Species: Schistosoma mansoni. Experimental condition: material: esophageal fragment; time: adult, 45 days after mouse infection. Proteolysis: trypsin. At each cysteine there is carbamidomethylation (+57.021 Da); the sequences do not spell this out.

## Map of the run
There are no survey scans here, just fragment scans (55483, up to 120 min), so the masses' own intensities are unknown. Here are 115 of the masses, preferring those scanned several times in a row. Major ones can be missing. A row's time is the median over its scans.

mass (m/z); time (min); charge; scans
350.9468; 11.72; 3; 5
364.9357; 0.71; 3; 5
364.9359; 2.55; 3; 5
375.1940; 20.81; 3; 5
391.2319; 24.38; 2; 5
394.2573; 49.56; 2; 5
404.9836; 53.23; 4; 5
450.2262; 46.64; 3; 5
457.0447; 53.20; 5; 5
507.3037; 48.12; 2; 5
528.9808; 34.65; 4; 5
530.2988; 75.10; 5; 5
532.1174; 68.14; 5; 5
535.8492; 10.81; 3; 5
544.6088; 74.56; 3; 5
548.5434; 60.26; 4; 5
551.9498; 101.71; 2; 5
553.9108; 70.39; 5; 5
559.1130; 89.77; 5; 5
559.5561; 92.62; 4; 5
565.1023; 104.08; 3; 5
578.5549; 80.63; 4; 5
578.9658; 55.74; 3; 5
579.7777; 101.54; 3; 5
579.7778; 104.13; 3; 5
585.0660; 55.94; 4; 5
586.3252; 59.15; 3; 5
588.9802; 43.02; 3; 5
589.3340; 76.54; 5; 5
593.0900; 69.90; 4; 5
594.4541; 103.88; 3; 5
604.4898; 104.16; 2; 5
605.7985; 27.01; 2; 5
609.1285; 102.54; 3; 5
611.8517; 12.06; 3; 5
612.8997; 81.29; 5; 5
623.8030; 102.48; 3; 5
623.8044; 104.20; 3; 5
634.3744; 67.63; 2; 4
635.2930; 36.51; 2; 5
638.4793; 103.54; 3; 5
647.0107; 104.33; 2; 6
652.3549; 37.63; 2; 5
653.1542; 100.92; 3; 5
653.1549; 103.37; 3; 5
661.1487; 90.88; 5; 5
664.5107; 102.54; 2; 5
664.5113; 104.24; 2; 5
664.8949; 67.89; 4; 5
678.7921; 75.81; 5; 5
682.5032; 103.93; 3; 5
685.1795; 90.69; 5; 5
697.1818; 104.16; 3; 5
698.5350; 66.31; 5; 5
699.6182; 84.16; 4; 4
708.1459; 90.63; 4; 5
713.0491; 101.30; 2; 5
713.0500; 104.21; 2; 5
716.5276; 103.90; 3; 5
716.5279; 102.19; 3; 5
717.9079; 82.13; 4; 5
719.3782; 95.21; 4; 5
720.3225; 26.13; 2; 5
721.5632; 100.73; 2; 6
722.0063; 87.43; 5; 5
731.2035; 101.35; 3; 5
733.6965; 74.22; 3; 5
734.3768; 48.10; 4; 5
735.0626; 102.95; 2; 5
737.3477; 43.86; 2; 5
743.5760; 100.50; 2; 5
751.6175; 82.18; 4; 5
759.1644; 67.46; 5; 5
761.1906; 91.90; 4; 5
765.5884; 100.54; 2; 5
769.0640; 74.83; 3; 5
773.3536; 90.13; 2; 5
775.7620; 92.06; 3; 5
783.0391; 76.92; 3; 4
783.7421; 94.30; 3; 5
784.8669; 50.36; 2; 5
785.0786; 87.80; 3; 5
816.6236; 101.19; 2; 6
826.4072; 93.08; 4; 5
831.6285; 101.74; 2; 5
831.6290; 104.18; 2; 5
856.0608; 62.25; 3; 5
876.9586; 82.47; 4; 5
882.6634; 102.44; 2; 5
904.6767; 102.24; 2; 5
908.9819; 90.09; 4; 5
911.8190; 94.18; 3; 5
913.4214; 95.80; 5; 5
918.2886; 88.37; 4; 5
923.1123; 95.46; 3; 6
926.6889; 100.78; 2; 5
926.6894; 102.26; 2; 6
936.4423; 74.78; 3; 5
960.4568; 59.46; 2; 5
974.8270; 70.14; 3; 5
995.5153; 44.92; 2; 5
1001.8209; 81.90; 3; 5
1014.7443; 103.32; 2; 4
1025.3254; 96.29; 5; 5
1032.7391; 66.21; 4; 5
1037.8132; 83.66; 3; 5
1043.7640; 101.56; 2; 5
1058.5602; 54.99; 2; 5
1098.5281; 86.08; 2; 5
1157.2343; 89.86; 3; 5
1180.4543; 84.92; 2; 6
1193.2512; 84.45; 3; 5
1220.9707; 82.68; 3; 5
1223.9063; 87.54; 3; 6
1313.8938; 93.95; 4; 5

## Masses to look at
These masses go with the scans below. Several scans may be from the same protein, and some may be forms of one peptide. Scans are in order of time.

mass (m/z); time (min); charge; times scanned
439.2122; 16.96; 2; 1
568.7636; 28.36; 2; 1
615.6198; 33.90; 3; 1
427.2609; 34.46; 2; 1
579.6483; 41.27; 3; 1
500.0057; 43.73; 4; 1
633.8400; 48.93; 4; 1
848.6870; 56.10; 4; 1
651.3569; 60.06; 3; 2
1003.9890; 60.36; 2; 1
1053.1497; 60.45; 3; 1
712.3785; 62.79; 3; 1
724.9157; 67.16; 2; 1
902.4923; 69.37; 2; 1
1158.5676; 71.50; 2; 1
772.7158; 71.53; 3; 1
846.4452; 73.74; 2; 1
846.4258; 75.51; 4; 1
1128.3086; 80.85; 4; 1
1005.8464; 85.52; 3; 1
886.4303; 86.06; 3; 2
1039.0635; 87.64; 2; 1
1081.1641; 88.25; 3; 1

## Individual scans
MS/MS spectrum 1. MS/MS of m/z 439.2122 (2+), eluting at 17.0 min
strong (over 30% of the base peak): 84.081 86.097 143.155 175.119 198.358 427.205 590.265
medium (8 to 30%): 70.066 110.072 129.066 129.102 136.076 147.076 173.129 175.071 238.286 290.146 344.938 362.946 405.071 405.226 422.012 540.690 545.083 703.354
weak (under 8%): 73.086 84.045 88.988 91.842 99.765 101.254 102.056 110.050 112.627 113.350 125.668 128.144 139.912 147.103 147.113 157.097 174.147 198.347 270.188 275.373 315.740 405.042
Peptide matches: {"SSLYHDR": "secure"}
Protein: Titin (A0A5K4F423)
Peak identities:
* 86.10 = immonium L/I
* 590.27 = y_4
* 427.21 = y_3
* 175.12 = y_1
* 703.35 = y_5
* 136.08 = immonium Y
* 175.07 = b_2
* 147.08 = a_2
* 110.07 = immonium H
* 290.15 = y_2

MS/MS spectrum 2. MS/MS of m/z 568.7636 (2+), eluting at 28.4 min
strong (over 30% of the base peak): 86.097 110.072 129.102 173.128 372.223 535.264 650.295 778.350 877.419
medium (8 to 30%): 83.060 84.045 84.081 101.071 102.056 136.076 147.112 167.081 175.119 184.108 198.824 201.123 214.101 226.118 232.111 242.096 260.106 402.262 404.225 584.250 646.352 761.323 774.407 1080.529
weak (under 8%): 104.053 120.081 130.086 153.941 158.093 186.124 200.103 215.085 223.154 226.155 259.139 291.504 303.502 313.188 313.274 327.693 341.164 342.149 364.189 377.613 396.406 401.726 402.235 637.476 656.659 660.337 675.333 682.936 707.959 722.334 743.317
Peptide matches: {"QMVQDMTQR": "secure"}
Protein: Titin (A0A5K4F423)
Peak identities:
* 877.42 = y_7
* 778.35 = y_6
* 650.30 = y_5
* 535.26 = y_4
* 175.12 = y_1
* 761.32 = y_6-17
* 242.10 = b_2-18
* 101.07 = a_1
* 84.05 = immonium Q-17
* 260.11 = b_2
* 404.23 = y_3
* 584.25 = b_5-18
* 232.11 = a_2
* 104.05 = immonium M
* 341.16 = b_3-18
* 342.15 = b_3-17
* 158.09 = y_1-17

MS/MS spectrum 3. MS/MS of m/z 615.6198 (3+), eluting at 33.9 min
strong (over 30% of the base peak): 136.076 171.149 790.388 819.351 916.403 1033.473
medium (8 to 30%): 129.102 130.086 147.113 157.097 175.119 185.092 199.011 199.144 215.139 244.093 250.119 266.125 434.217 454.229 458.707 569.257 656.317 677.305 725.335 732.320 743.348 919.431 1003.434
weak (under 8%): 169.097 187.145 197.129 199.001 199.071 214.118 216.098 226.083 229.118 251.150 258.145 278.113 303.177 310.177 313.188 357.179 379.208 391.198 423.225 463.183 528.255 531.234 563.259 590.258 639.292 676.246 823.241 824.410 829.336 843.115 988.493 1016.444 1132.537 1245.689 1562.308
Peptide matches: {"NYIHQSVSPSYDGSYK": "secure"}
Protein: Titin (A0A5K4F423)
Peak identities:
* 916.40 = y_8
* 819.35 = y_7
* 136.08 = immonium Y
* 732.32 = y_6
* 454.23 = y_4
* 129.10 = y_1-18
* 250.12 = a_2
* 1003.43 = y_9
* 569.26 = y_5
* 147.11 = y_1
* 157.10 = internal SP-28
* 185.09 = internal SP
* 656.32 = b_5
* 130.09 = y_1-17
* 458.71 = y_8^2+
* 743.35 = b_6
* 266.13 = internal HQ
* 725.34 = b_6-18
* 251.15 = internal IH
* 310.18 = y_2
* 278.11 = b_2
* 528.26 = b_4
* 463.18 = internal PSYD
* 824.41 = b_7-18
* 379.21 = internal IHQ
* 391.20 = b_3
* 639.29 = b_5-17
* 216.10 = internal QS
Likely interfering peptide: VVNELNEMQR, 2+, precursor 616.31. Ions: y_1 175.12, b_2 199.14, y_2 303.18, b_3 313.19, y_3 434.22, y_4 563.26, y_5 677.31, y_6 790.39, y_7 919.43, y_8 1033.47, y_9 1132.54

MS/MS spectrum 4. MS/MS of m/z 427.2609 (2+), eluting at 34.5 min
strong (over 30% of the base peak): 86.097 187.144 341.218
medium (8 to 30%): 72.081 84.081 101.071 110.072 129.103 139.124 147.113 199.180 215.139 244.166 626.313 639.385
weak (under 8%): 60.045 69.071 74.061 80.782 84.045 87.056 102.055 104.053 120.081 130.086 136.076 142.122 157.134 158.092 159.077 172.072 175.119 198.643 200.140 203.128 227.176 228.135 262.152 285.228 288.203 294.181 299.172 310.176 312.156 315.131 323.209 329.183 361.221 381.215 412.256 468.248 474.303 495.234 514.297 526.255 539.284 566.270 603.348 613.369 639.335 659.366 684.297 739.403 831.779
Peptide matches: {"TINLAPPK": "secure"}
Protein: Titin (A0A5K4F423)
Peak identities:
* 86.10 = immonium L/I
* 187.14 = a_2
* 341.22 = y_3
* 129.10 = y_1-18
* 639.39 = y_6
* 84.08 = immonium K-17
* 147.11 = y_1
* 215.14 = b_2
* 244.17 = y_2
* 74.06 = a_1
* 412.26 = y_4
* 228.14 = internal IN
* 130.09 = y_1-17
* 87.06 = immonium N
* 312.16 = b_3-17
* 323.21 = y_3-18
* 329.18 = b_3
* 200.14 = internal IN-28
* 299.17 = internal NLA
Likely interfering peptide: IISASSFK, 2+, precursor 426.74. Ions: b_2 227.18, y_2 294.18, y_3 381.22, y_4 468.25, y_5 539.28, y_6 626.31, y_7 739.40

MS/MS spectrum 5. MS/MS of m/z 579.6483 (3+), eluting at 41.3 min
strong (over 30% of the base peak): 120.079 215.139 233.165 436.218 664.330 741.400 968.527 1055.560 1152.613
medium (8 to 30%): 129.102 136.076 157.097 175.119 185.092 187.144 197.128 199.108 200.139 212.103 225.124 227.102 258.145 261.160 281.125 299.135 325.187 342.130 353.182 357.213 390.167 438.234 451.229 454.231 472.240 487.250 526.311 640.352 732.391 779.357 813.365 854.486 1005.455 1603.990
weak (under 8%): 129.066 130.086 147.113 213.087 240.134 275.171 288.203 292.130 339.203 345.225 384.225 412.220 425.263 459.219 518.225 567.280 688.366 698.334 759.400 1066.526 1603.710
Peptide matches: {"EIQTIPSNITNTHIR": "secure"}
Protein: Titin (A0A5K4F423)
Peak identities:
* 1152.61 = y_10
* 741.40 = y_6
* 1055.56 = y_9
* 968.53 = y_8
* 215.14 = a_2
* 472.24 = b_4
* 854.49 = y_7
* 640.35 = y_5
* 454.23 = b_4-18
* 353.18 = b_3-18
* 299.14 = internal PSN
* 175.12 = y_1
* 526.31 = y_4
* 281.13 = internal PSN-18
* 225.12 = b_2-18
* 425.26 = y_3
* 412.22 = internal IPSN
* 288.20 = y_2

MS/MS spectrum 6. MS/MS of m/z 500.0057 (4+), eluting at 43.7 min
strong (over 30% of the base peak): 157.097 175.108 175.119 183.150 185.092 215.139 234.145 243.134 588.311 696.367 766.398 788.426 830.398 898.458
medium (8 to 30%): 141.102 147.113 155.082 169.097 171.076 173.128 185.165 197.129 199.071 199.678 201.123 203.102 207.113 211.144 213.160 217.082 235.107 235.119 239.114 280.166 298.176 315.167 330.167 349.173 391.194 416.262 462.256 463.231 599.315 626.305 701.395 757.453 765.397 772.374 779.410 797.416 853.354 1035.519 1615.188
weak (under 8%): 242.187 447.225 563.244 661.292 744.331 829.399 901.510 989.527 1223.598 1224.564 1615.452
Peptide matches: {"IESPLSFSTHTTPHLDSK": "secure"}
Protein: Titin (A0A5K4F423)
Peak identities:
* 215.14 = a_2
* 696.37 = y_6
* 234.15 = y_2
* 243.13 = b_2
* 898.46 = y_8
* 147.11 = y_1
* 797.42 = y_7
* 349.17 = y_3
* 463.23 = internal PHLD
* 330.17 = b_3
* 298.18 = internal SPL
* 280.17 = internal SPL-18
* 599.32 = y_5
* 462.26 = y_4
* 1035.52 = y_9
* 779.41 = y_7-18
* 1223.60 = y_11
Likely interfering peptide: VLSIGDGIAR, 2+, precursor 500.79. Ions: y_1 175.12, b_2 213.16, y_4 416.26, y_6 588.31, y_7 701.40, y_8 788.43, y_9 901.51

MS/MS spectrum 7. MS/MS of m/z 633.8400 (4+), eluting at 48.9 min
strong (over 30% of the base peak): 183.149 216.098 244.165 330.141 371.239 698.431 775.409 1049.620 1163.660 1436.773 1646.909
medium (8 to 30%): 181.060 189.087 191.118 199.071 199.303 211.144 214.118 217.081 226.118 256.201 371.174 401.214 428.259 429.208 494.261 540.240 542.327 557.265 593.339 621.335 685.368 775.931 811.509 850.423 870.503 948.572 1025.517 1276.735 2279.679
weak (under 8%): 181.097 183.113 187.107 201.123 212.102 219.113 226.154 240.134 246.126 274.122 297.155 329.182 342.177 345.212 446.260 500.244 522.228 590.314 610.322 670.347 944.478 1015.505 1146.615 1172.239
Peptide matches: {"SQNVAGLSEPLCLNTHIRPNLAK": "secure"}
Protein: Titin (A0A5K4F423)
Peak identities:
* 1646.91 = y_14
* 1436.77 = y_12
* 216.10 = b_2
* 1163.66 = y_10
* 183.15 = internal PL-28
* 698.43 = y_6
* 1049.62 = y_9
* 330.14 = b_3
* 948.57 = y_8
* 811.51 = y_7
* 199.07 = b_2-17
* 371.17 = internal PLC
* 211.14 = internal PL
* 429.21 = b_4
* 542.33 = y_5
* 557.27 = b_6
* 214.12 = internal NV
* 217.08 = internal SE
* 1276.74 = y_11
* 401.21 = a_4
* 189.09 = internal SE-28
* 540.24 = b_6-17
* 274.12 = internal LC
* 670.35 = b_7
* 342.18 = internal QNV
* 329.18 = internal LNT
* 212.10 = internal PN
* 201.12 = y_2-17
* 500.24 = b_5
* 246.13 = internal LC-28
Likely interfering peptide: RLTSYPGFQDQLPSYK, 3+, precursor 633.99. Ions: b_3 371.24, y_4 494.26, b_5 621.34, b_7 775.41, y_7 850.42

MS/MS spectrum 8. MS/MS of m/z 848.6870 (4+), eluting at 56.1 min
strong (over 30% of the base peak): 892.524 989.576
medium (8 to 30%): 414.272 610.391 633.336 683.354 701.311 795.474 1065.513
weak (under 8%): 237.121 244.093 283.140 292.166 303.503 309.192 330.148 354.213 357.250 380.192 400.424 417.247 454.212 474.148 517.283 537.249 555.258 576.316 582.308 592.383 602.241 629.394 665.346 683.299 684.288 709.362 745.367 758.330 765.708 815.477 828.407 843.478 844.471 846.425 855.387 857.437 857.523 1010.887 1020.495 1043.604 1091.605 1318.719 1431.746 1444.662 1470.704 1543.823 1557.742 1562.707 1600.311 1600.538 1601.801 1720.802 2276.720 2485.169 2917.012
Peptide matches: {"NEDDKVGPPLYSEIYKPGAPMTPPGQPVGPIK": "secure"}
Protein: Titin (A0A5K4F423)
Peak identities:
* 989.58 = y_10
* 892.52 = y_9
* 610.39 = y_6
* 1065.51 = b_10
* 414.27 = y_4
* 701.31 = b_6
* 795.47 = y_8
* 244.09 = b_2
* 758.33 = b_7
* 1543.82 = y_16
* 283.14 = internal PGQ
* 292.17 = internal YK
* 1318.72 = y_13
* 474.15 = b_4
* 683.30 = b_6-18
* 1557.74 = b_14
* 380.19 = internal PPGQ
* 354.21 = internal KPGA
* 555.26 = internal PGAPMT
* 454.21 = internal PGAPM
* 1720.80 = b_15
* 1444.66 = b_13
* 602.24 = b_5
* 684.29 = b_6-17
* 576.32 = internal PPGQPV
* 855.39 = b_8
* 330.15 = internal PMT
* 357.25 = y_3

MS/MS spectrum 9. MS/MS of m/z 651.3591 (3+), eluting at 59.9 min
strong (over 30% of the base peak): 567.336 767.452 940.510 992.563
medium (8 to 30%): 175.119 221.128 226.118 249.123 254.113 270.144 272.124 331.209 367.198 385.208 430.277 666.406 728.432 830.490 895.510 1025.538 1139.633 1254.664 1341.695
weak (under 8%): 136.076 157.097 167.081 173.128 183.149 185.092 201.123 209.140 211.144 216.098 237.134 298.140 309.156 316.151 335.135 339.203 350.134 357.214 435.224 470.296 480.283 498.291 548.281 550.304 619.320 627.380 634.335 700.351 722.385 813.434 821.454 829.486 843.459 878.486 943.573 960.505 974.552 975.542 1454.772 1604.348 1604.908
Peptide matches: {"IPSSLLSDFPQTVHVGVR": "secure"}
Protein: Titin (A0A5K4F423)
Peak identities:
* 992.56 = y_9
* 767.45 = y_7
* 567.34 = y_5
* 1341.70 = y_12
* 895.51 = y_8
* 1139.63 = y_10
* 666.41 = y_6
* 331.21 = y_3
* 385.21 = b_4
* 430.28 = y_4
* 175.12 = y_1
* 1254.66 = y_11
* 254.11 = internal PSS-18
* 226.12 = internal PQ
* 367.20 = b_4-18
* 272.12 = internal PSS
* 470.30 = a_5
* 498.29 = b_5
* 185.09 = internal PS
* 357.21 = a_4
* 183.15 = a_2
* 813.43 = b_8
* 316.15 = internal LSD
* 157.10 = internal VG
* 173.13 = internal SL-28
* 201.12 = internal SL
* 237.13 = internal VH
* 1454.77 = y_13
* 878.49 = y_8-17
* 974.55 = y_9-18
* 960.51 = b_9
* 480.28 = b_5-18
* 211.14 = b_2
* 619.32 = y_11-17^2+
* 167.08 = internal PS-18
* 209.14 = internal VH-28
* 350.13 = internal SDF
* 975.54 = y_9-17
* 298.14 = internal LSD-18
* 550.30 = y_5-17

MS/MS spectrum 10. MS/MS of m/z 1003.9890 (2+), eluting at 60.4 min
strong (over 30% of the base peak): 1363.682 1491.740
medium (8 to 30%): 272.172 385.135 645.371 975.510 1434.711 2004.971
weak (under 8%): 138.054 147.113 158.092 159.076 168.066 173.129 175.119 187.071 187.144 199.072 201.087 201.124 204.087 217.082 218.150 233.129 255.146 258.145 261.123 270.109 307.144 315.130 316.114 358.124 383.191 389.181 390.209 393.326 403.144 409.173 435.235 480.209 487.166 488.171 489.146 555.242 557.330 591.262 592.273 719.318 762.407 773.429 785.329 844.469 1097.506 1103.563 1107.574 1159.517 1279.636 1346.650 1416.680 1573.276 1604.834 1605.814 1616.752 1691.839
Peptide matches: {"DAESIGAPYQMAQPLYPR": "secure"}
Protein: Titin (A0A5K4F423)
Peak identities:
* 1363.68 = y_11
* 1491.74 = y_13
* 645.37 = y_5
* 272.17 = y_2
* 385.14 = b_4-18
* 975.51 = y_8
* 1434.71 = y_12
* 389.18 = internal PYQ
* 187.07 = b_2
* 1103.56 = y_9
* 844.47 = y_7
* 175.12 = y_1
* 403.14 = b_4
* 316.11 = b_3
* 159.08 = a_2
* 773.43 = y_6
* 719.32 = internal PYQMAQ
* 173.13 = internal SI-28
* 435.24 = y_3
* 199.07 = internal ES-18
* 233.13 = internal PY-28
* 261.12 = internal PY
* 258.15 = internal SIG
* 158.09 = y_1-17
* 591.26 = internal PYQMA
* 201.09 = internal AE
* 1346.65 = y_11-17
* 201.12 = internal SI
* 555.24 = b_6-18
* 217.08 = internal ES
* 1604.83 = y_14
* 255.15 = y_2-17

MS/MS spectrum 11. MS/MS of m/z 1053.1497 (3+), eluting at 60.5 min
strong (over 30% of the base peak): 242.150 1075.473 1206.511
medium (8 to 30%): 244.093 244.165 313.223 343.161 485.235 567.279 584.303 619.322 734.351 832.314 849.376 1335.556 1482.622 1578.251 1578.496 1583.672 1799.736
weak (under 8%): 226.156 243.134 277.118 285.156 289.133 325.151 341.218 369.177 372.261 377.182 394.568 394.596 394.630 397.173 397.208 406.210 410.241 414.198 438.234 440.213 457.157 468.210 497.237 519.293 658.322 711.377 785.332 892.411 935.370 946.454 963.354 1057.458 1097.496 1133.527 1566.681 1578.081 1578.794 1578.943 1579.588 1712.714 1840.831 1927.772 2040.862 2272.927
Peptide matches: {"VAAVNEVGTGAFLESETFEMPEDDSCKPK": "secure"}
Protein: Titin (A0A5K4F423)
Peak identities:
* 1075.47 = y_9
* 1206.51 = y_10
* 242.15 = b_3
* 1799.74 = y_15
* 1335.56 = y_11
* 1482.62 = y_12
* 1583.67 = y_13
* 619.32 = y_5
* 567.28 = b_6-17
* 734.35 = y_6
* 584.30 = b_6
* 244.09 = internal NE
* 343.16 = internal VNE
* 244.17 = y_2
* 849.38 = y_7
* 313.22 = a_4
* 438.23 = b_5-17
* 457.16 = internal PEDD
* 414.20 = internal AVNE
* 1712.71 = y_14
* 372.26 = y_3
* 1057.46 = y_9-18
* 341.22 = b_4
* 285.16 = internal AVN
* 289.13 = internal CK
* 277.12 = internal FE
* 325.15 = internal VNE-18
* 226.16 = y_2-18
* 243.13 = internal LE
* 377.18 = internal TGAF

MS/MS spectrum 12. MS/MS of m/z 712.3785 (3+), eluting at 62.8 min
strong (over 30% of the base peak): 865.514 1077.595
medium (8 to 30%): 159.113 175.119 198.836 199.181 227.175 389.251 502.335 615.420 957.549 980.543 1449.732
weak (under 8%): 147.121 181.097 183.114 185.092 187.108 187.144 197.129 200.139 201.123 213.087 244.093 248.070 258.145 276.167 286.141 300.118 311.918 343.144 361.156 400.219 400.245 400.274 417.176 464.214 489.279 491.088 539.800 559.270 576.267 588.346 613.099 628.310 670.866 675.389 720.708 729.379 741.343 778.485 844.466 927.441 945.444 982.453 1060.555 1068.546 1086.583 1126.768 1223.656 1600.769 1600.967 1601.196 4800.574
Peptide matches: {"SVEKDGLESLPDSYLILTR": "secure"}
Protein: Titin (A0A5K4F423)
Peak identities:
* 1077.60 = y_9
* 865.51 = y_7
* 199.18 = internal LI-28
* 980.54 = y_8
* 227.18 = internal LI
* 159.11 = a_2
* 615.42 = y_5
* 175.12 = y_1
* 389.25 = y_3
* 502.34 = y_4
* 187.11 = b_2
* 185.09 = internal PD-28
* 213.09 = internal PD
* 300.12 = internal PDS
* 927.44 = b_9-18
* 276.17 = y_2
* 201.12 = internal SL
* 576.27 = internal PDSYL
* 778.49 = y_6
* 258.15 = internal EK
* 286.14 = internal DGL
* 559.27 = b_5
* 183.11 = internal SL-18
* 729.38 = b_7

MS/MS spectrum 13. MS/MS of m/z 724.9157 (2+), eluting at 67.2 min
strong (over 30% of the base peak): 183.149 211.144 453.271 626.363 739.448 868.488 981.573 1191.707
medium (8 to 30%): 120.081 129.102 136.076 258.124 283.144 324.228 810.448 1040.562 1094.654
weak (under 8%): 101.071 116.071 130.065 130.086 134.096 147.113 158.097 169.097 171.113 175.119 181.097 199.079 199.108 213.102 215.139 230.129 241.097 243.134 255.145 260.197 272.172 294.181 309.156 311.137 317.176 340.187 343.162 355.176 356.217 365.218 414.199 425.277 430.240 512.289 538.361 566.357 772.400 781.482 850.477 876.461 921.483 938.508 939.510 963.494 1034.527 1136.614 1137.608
Peptide matches: {"WAPLIEIPVSAPR": "secure"}
Protein: Titin (A0A5K4F423)
Peak identities:
* 626.36 = y_6
* 868.49 = y_8
* 981.57 = y_9
* 1191.71 = y_11
* 211.14 = internal PL
* 739.45 = y_7
* 183.15 = internal PL-28
* 453.27 = internal PLIE
* 1094.65 = y_10
* 324.23 = internal PLI
* 258.12 = b_2
* 566.36 = internal PLIEI
* 243.13 = internal IE
* 230.13 = a_2
* 255.15 = y_2-17
* 850.48 = y_8-18
* 175.12 = y_1
* 272.17 = y_2
* 355.18 = b_3
* 340.19 = internal EIP
* 169.10 = internal AP
* 356.22 = internal LIE
* 430.24 = y_4
* 215.14 = internal IE-28

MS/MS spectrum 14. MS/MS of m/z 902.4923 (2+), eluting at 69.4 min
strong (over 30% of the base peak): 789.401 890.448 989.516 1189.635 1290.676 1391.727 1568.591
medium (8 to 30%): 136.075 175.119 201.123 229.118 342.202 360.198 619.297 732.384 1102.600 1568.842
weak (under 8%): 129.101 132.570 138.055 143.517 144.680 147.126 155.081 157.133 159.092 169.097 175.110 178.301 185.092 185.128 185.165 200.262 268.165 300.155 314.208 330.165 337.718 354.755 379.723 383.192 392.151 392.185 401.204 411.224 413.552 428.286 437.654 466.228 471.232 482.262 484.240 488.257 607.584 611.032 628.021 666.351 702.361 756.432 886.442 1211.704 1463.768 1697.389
Peptide matches: {"IDLATTSLVTGLMQGQR": "probable"}
Protein: Titin (A0A5K4F423)
Peak identities:
* 890.45 = y_8
* 989.52 = y_9
* 1189.64 = y_11
* 1391.73 = y_13
* 1290.68 = y_12
* 789.40 = y_7
* 1102.60 = y_10
* 229.12 = b_2
* 619.30 = y_5
* 175.12 = y_1
* 342.20 = b_3
* 732.38 = y_6
* 201.12 = a_2
* 360.20 = y_3
* 488.26 = y_4
* 401.20 = internal DLAT
* 702.36 = b_7
* 300.16 = internal DLA
* 185.13 = internal LA
* 471.23 = y_4-17
* 314.21 = a_3
* 157.13 = internal LA-28

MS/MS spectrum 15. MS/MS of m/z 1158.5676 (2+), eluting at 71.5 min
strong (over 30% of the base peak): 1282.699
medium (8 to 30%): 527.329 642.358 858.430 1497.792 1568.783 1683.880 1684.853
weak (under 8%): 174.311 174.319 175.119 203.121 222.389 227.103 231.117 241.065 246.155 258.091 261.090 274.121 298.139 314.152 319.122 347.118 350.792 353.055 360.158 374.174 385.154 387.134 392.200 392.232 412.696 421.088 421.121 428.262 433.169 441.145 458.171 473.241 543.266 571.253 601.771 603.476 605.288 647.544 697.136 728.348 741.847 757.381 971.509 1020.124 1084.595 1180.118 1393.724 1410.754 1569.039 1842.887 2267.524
Peptide matches: {"VMELCWSQPTLLTDDVGPVR": "secure"}
Protein: Titin (A0A5K4F423)
Peak identities:
* 1282.70 = y_12
* 1497.79 = y_14
* 527.33 = y_5
* 1683.88 = y_15
* 642.36 = y_6
* 858.43 = y_8
* 1393.72 = y_13-17
* 231.12 = b_2
* 971.51 = y_9
* 1410.75 = y_13
* 360.16 = b_3
* 757.38 = y_7
* 203.12 = a_2
* 1084.60 = y_10
* 428.26 = y_4
* 347.12 = internal CW
* 319.12 = internal CW-28
* 261.09 = internal ME
* 473.24 = b_4
* 175.12 = y_1
* 274.12 = internal LC
* 374.17 = internal MEL

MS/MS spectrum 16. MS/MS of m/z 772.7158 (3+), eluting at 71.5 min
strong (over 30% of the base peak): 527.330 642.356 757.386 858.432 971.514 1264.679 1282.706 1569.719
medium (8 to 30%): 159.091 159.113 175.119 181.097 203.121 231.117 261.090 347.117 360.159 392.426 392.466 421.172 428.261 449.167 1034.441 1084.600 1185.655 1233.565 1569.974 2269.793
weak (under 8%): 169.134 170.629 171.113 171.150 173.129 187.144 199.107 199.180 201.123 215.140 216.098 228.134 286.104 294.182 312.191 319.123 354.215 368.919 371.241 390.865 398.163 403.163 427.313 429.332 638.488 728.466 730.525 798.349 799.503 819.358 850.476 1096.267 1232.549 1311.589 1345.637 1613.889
The same neutral mass as scan 15, at another charge and at about the same time. The peaks in common include that scan's y_4, y_5, y_6, y_7, y_8, y_9, y_10 and y_12.
Peptide matches: {"VMELCWSQPTLLTDDVGPVR": "secure"}
Protein: Titin (A0A5K4F423)
Peak identities:
* 858.43 = y_8
* 971.51 = y_9
* 527.33 = y_5
* 757.39 = y_7
* 642.36 = y_6
* 1282.71 = y_12
* 1264.68 = y_12-18
* 1084.60 = y_10
* 428.26 = y_4
* 203.12 = a_2
* 175.12 = y_1
* 181.10 = internal PT-18
* 360.16 = b_3
* 231.12 = b_2
* 1034.44 = b_8
* 159.09 = immonium W
* 1185.66 = y_11
* 261.09 = internal ME
* 347.12 = internal CW
* 215.14 = internal TL
* 171.11 = internal PT-28
* 312.19 = internal PTL
* 371.24 = y_3
* 199.11 = internal PT
* 1232.55 = b_10
* 1345.64 = b_11
* 819.36 = b_6
* 294.18 = internal PTL-18
* 403.16 = internal ELC
* 187.14 = internal TL-28
* 354.22 = y_3-17
* 319.12 = internal CW-28
* 216.10 = internal SQ

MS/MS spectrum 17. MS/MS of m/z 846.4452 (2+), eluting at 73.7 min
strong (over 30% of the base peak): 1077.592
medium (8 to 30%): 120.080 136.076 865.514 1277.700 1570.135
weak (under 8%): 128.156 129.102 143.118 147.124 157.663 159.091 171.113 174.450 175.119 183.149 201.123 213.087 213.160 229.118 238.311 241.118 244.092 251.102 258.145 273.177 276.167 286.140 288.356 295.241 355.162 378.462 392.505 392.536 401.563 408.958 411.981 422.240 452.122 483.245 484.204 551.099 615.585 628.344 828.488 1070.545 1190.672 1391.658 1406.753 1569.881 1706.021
Compared with scan 12, the neutral mass is about 443.24 Da lighter. Recurring here: scan 12's y_1, y_2, y_7 and y_9. Moved by the same mass: scan 12's b_7 to 286.14 (b_3 here).
Peptide matches: {"DGLESLPDSYLILTR": "secure"}
Protein: Titin (A0A5K4F423)
Peak identities:
* 1077.59 = y_9
* 865.51 = y_7
* 1277.70 = y_11
* 136.08 = immonium Y
* 1190.67 = y_10
* 175.12 = y_1
* 258.15 = a_3
* 286.14 = b_3
* 1406.75 = y_12
* 201.12 = internal SL
* 143.12 = internal GL-28
* 484.20 = b_5-18
* 171.11 = internal GL
* 276.17 = y_2
* 213.09 = internal PD
* 251.10 = internal SY

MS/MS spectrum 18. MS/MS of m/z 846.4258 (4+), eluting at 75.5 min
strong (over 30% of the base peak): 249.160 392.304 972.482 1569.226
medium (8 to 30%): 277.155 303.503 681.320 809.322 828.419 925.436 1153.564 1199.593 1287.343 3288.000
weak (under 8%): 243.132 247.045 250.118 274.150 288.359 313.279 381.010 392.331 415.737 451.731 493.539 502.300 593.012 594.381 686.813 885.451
Peptide matches: {"YITPEDLILHWKPPYDTTNISGYEVVYR": "uncertain"}
Protein: Titin (A0A5K4F423), if the peptide is right
Peak identities:
* 972.48 = y_8
* 249.16 = a_2
* 277.16 = b_2
* 1199.59 = y_10
* 828.42 = y_6
* 885.45 = y_7

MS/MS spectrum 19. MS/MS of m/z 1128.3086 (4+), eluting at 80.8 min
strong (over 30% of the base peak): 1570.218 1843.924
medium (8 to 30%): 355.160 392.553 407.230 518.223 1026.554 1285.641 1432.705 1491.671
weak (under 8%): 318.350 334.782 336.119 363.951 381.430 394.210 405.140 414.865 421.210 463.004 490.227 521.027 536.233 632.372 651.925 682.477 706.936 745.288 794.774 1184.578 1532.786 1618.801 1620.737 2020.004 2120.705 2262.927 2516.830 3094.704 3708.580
Peptide matches: {"SIGDYIPGMTERPYSETIEEVLSVPQSVFTSSSYQPKPYK": "uncertain"}
Protein: Titin (A0A5K4F423), if the peptide is right
Peak identities:
* 1843.92 = y_16
* 518.22 = b_5-18
* 1432.71 = y_12
* 407.23 = y_3
* 1285.64 = y_11
* 355.16 = b_4-18
* 536.23 = b_5
* 1184.58 = y_10
* 336.12 = internal GDY
* 1618.80 = y_14
* 632.37 = y_5

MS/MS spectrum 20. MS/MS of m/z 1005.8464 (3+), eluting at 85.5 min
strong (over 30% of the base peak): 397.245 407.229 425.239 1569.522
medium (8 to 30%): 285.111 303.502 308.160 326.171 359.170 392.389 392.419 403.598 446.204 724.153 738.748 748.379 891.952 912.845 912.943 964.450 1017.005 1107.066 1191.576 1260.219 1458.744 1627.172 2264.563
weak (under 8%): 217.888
Peptide matches: {"[-17.0265]-QITVISPFNPPGPPEGPINISEVQMGASR": "probable"}
Protein: Titin (A0A5K4F423)
Peak identities:
* 425.24 = b_4
* 407.23 = b_4-18
* 397.25 = a_4
* 1191.58 = y_11
* 964.45 = y_9
* 1017.01 = y_20^2+
* 1458.74 = y_14
* 748.38 = y_7
* 359.17 = internal PFN
* 308.16 = b_3-18
* 326.17 = b_3
* 446.20 = internal SPFN

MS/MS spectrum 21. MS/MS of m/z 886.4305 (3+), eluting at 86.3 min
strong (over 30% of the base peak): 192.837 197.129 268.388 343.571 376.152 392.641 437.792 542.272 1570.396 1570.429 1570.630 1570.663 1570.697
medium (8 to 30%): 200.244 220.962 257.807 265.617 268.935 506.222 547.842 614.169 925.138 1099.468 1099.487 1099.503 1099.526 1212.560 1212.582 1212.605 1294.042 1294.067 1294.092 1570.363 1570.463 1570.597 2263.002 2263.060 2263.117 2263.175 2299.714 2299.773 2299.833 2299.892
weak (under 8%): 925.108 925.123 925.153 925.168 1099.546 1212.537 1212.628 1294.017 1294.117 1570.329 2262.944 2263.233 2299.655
Peptide matches: {"VPYDVYEVEITHLLDDVDYGFR": "uncertain"}
Protein: Titin (A0A5K4F423), if the peptide is right
Peak identities:
* 542.27 = y_4
* 197.13 = b_2
* 1099.50 = y_9
* 1212.58 = y_10

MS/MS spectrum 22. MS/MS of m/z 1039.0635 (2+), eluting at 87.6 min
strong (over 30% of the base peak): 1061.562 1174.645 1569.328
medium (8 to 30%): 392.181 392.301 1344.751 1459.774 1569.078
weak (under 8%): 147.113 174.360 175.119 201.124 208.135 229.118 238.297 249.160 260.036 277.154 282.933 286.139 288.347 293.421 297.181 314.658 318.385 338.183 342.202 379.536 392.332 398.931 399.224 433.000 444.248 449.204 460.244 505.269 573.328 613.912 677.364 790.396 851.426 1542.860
Peptide matches: {"YLDLLDGILPISSPIEYR": "secure"}
Protein: Titin (A0A5K4F423)
Peak identities:
* 1061.56 = y_9
* 1174.65 = y_10
* 1344.75 = y_12
* 392.18 = b_3
* 1459.77 = y_13
* 338.18 = y_2
* 851.43 = y_7
* 790.40 = b_7
* 249.16 = a_2
* 277.15 = b_2
* 229.12 = internal LD
* 399.22 = internal LLDG
* 677.36 = y_5
* 175.12 = y_1
* 286.14 = internal LDG
* 342.20 = internal LDL
* 505.27 = b_4
* 201.12 = internal IS

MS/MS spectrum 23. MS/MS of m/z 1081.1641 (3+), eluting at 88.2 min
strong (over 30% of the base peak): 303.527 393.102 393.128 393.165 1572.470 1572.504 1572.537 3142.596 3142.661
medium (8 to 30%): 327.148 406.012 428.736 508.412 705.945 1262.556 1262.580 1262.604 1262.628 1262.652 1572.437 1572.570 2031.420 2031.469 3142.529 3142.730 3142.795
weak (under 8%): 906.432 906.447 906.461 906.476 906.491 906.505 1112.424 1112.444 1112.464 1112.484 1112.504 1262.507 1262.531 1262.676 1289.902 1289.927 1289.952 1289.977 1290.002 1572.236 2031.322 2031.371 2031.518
Peptide matches: unassigned

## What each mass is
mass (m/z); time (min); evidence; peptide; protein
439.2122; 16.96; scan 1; SSLYHDR; Titin (A0A5K4F423)
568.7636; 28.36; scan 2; QMVQDMTQR; Titin (A0A5K4F423)
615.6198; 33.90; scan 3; NYIHQSVSPSYDGSYK; Titin (A0A5K4F423)
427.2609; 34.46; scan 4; TINLAPPK; Titin (A0A5K4F423)
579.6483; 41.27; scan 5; EIQTIPSNITNTHIR; Titin (A0A5K4F423)
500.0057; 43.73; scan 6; IESPLSFSTHTTPHLDSK; Titin (A0A5K4F423)
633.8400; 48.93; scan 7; SQNVAGLSEPLCLNTHIRPNLAK; Titin (A0A5K4F423)
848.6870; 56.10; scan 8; NEDDKVGPPLYSEIYKPGAPMTPPGQPVGPIK; Titin (A0A5K4F423)
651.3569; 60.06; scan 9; IPSSLLSDFPQTVHVGVR; Titin (A0A5K4F423)
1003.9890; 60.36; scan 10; DAESIGAPYQMAQPLYPR; Titin (A0A5K4F423)
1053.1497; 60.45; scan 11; VAAVNEVGTGAFLESETFEMPEDDSCKPK; Titin (A0A5K4F423)
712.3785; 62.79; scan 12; SVEKDGLESLPDSYLILTR; Titin (A0A5K4F423)
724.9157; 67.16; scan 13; WAPLIEIPVSAPR; Titin (A0A5K4F423)
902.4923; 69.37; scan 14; IDLATTSLVTGLMQGQR; Titin (A0A5K4F423)
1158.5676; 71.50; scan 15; VMELCWSQPTLLTDDVGPVR; Titin (A0A5K4F423)
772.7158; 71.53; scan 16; VMELCWSQPTLLTDDVGPVR; Titin (A0A5K4F423)
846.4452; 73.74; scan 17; DGLESLPDSYLILTR; Titin (A0A5K4F423)
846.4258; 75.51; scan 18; YITPEDLILHWKPPYDTTNISGYEVVYR (uncertain); Titin (A0A5K4F423), if the peptide is right
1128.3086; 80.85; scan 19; SIGDYIPGMTERPYSETIEEVLSVPQSVFTSSSYQPKPYK (uncertain); Titin (A0A5K4F423), if the peptide is right
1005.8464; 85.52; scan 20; [-17.0265]-QITVISPFNPPGPPEGPINISEVQMGASR; Titin (A0A5K4F423)
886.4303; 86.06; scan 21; VPYDVYEVEITHLLDDVDYGFR (uncertain); Titin (A0A5K4F423), if the peptide is right
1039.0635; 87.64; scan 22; YLDLLDGILPISSPIEYR; Titin (A0A5K4F423)
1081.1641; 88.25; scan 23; not assigned; -

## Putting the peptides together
- Scans 1, 2, 3, 4, 5, 6, 7, 8, 9, 10, 11, 12, 13, 14, 15, 16, 17, 20 and 22: 18 peptides of Titin (A0A5K4F423). These scans cover residues 3961-3992, 4080-4108, 4167-4183, 4188-4216, 4546-4553, 4623-4638, 4723-4735, 4841-4849, 4977-4994, 5190-5212, 5252-5271, 5420-5426, 5481-5498, 5580-5598, 5607-5621, 5730-5747 and 5819-5836 of its 8564 residues. Scans 18, 19 and 21 may belong here too.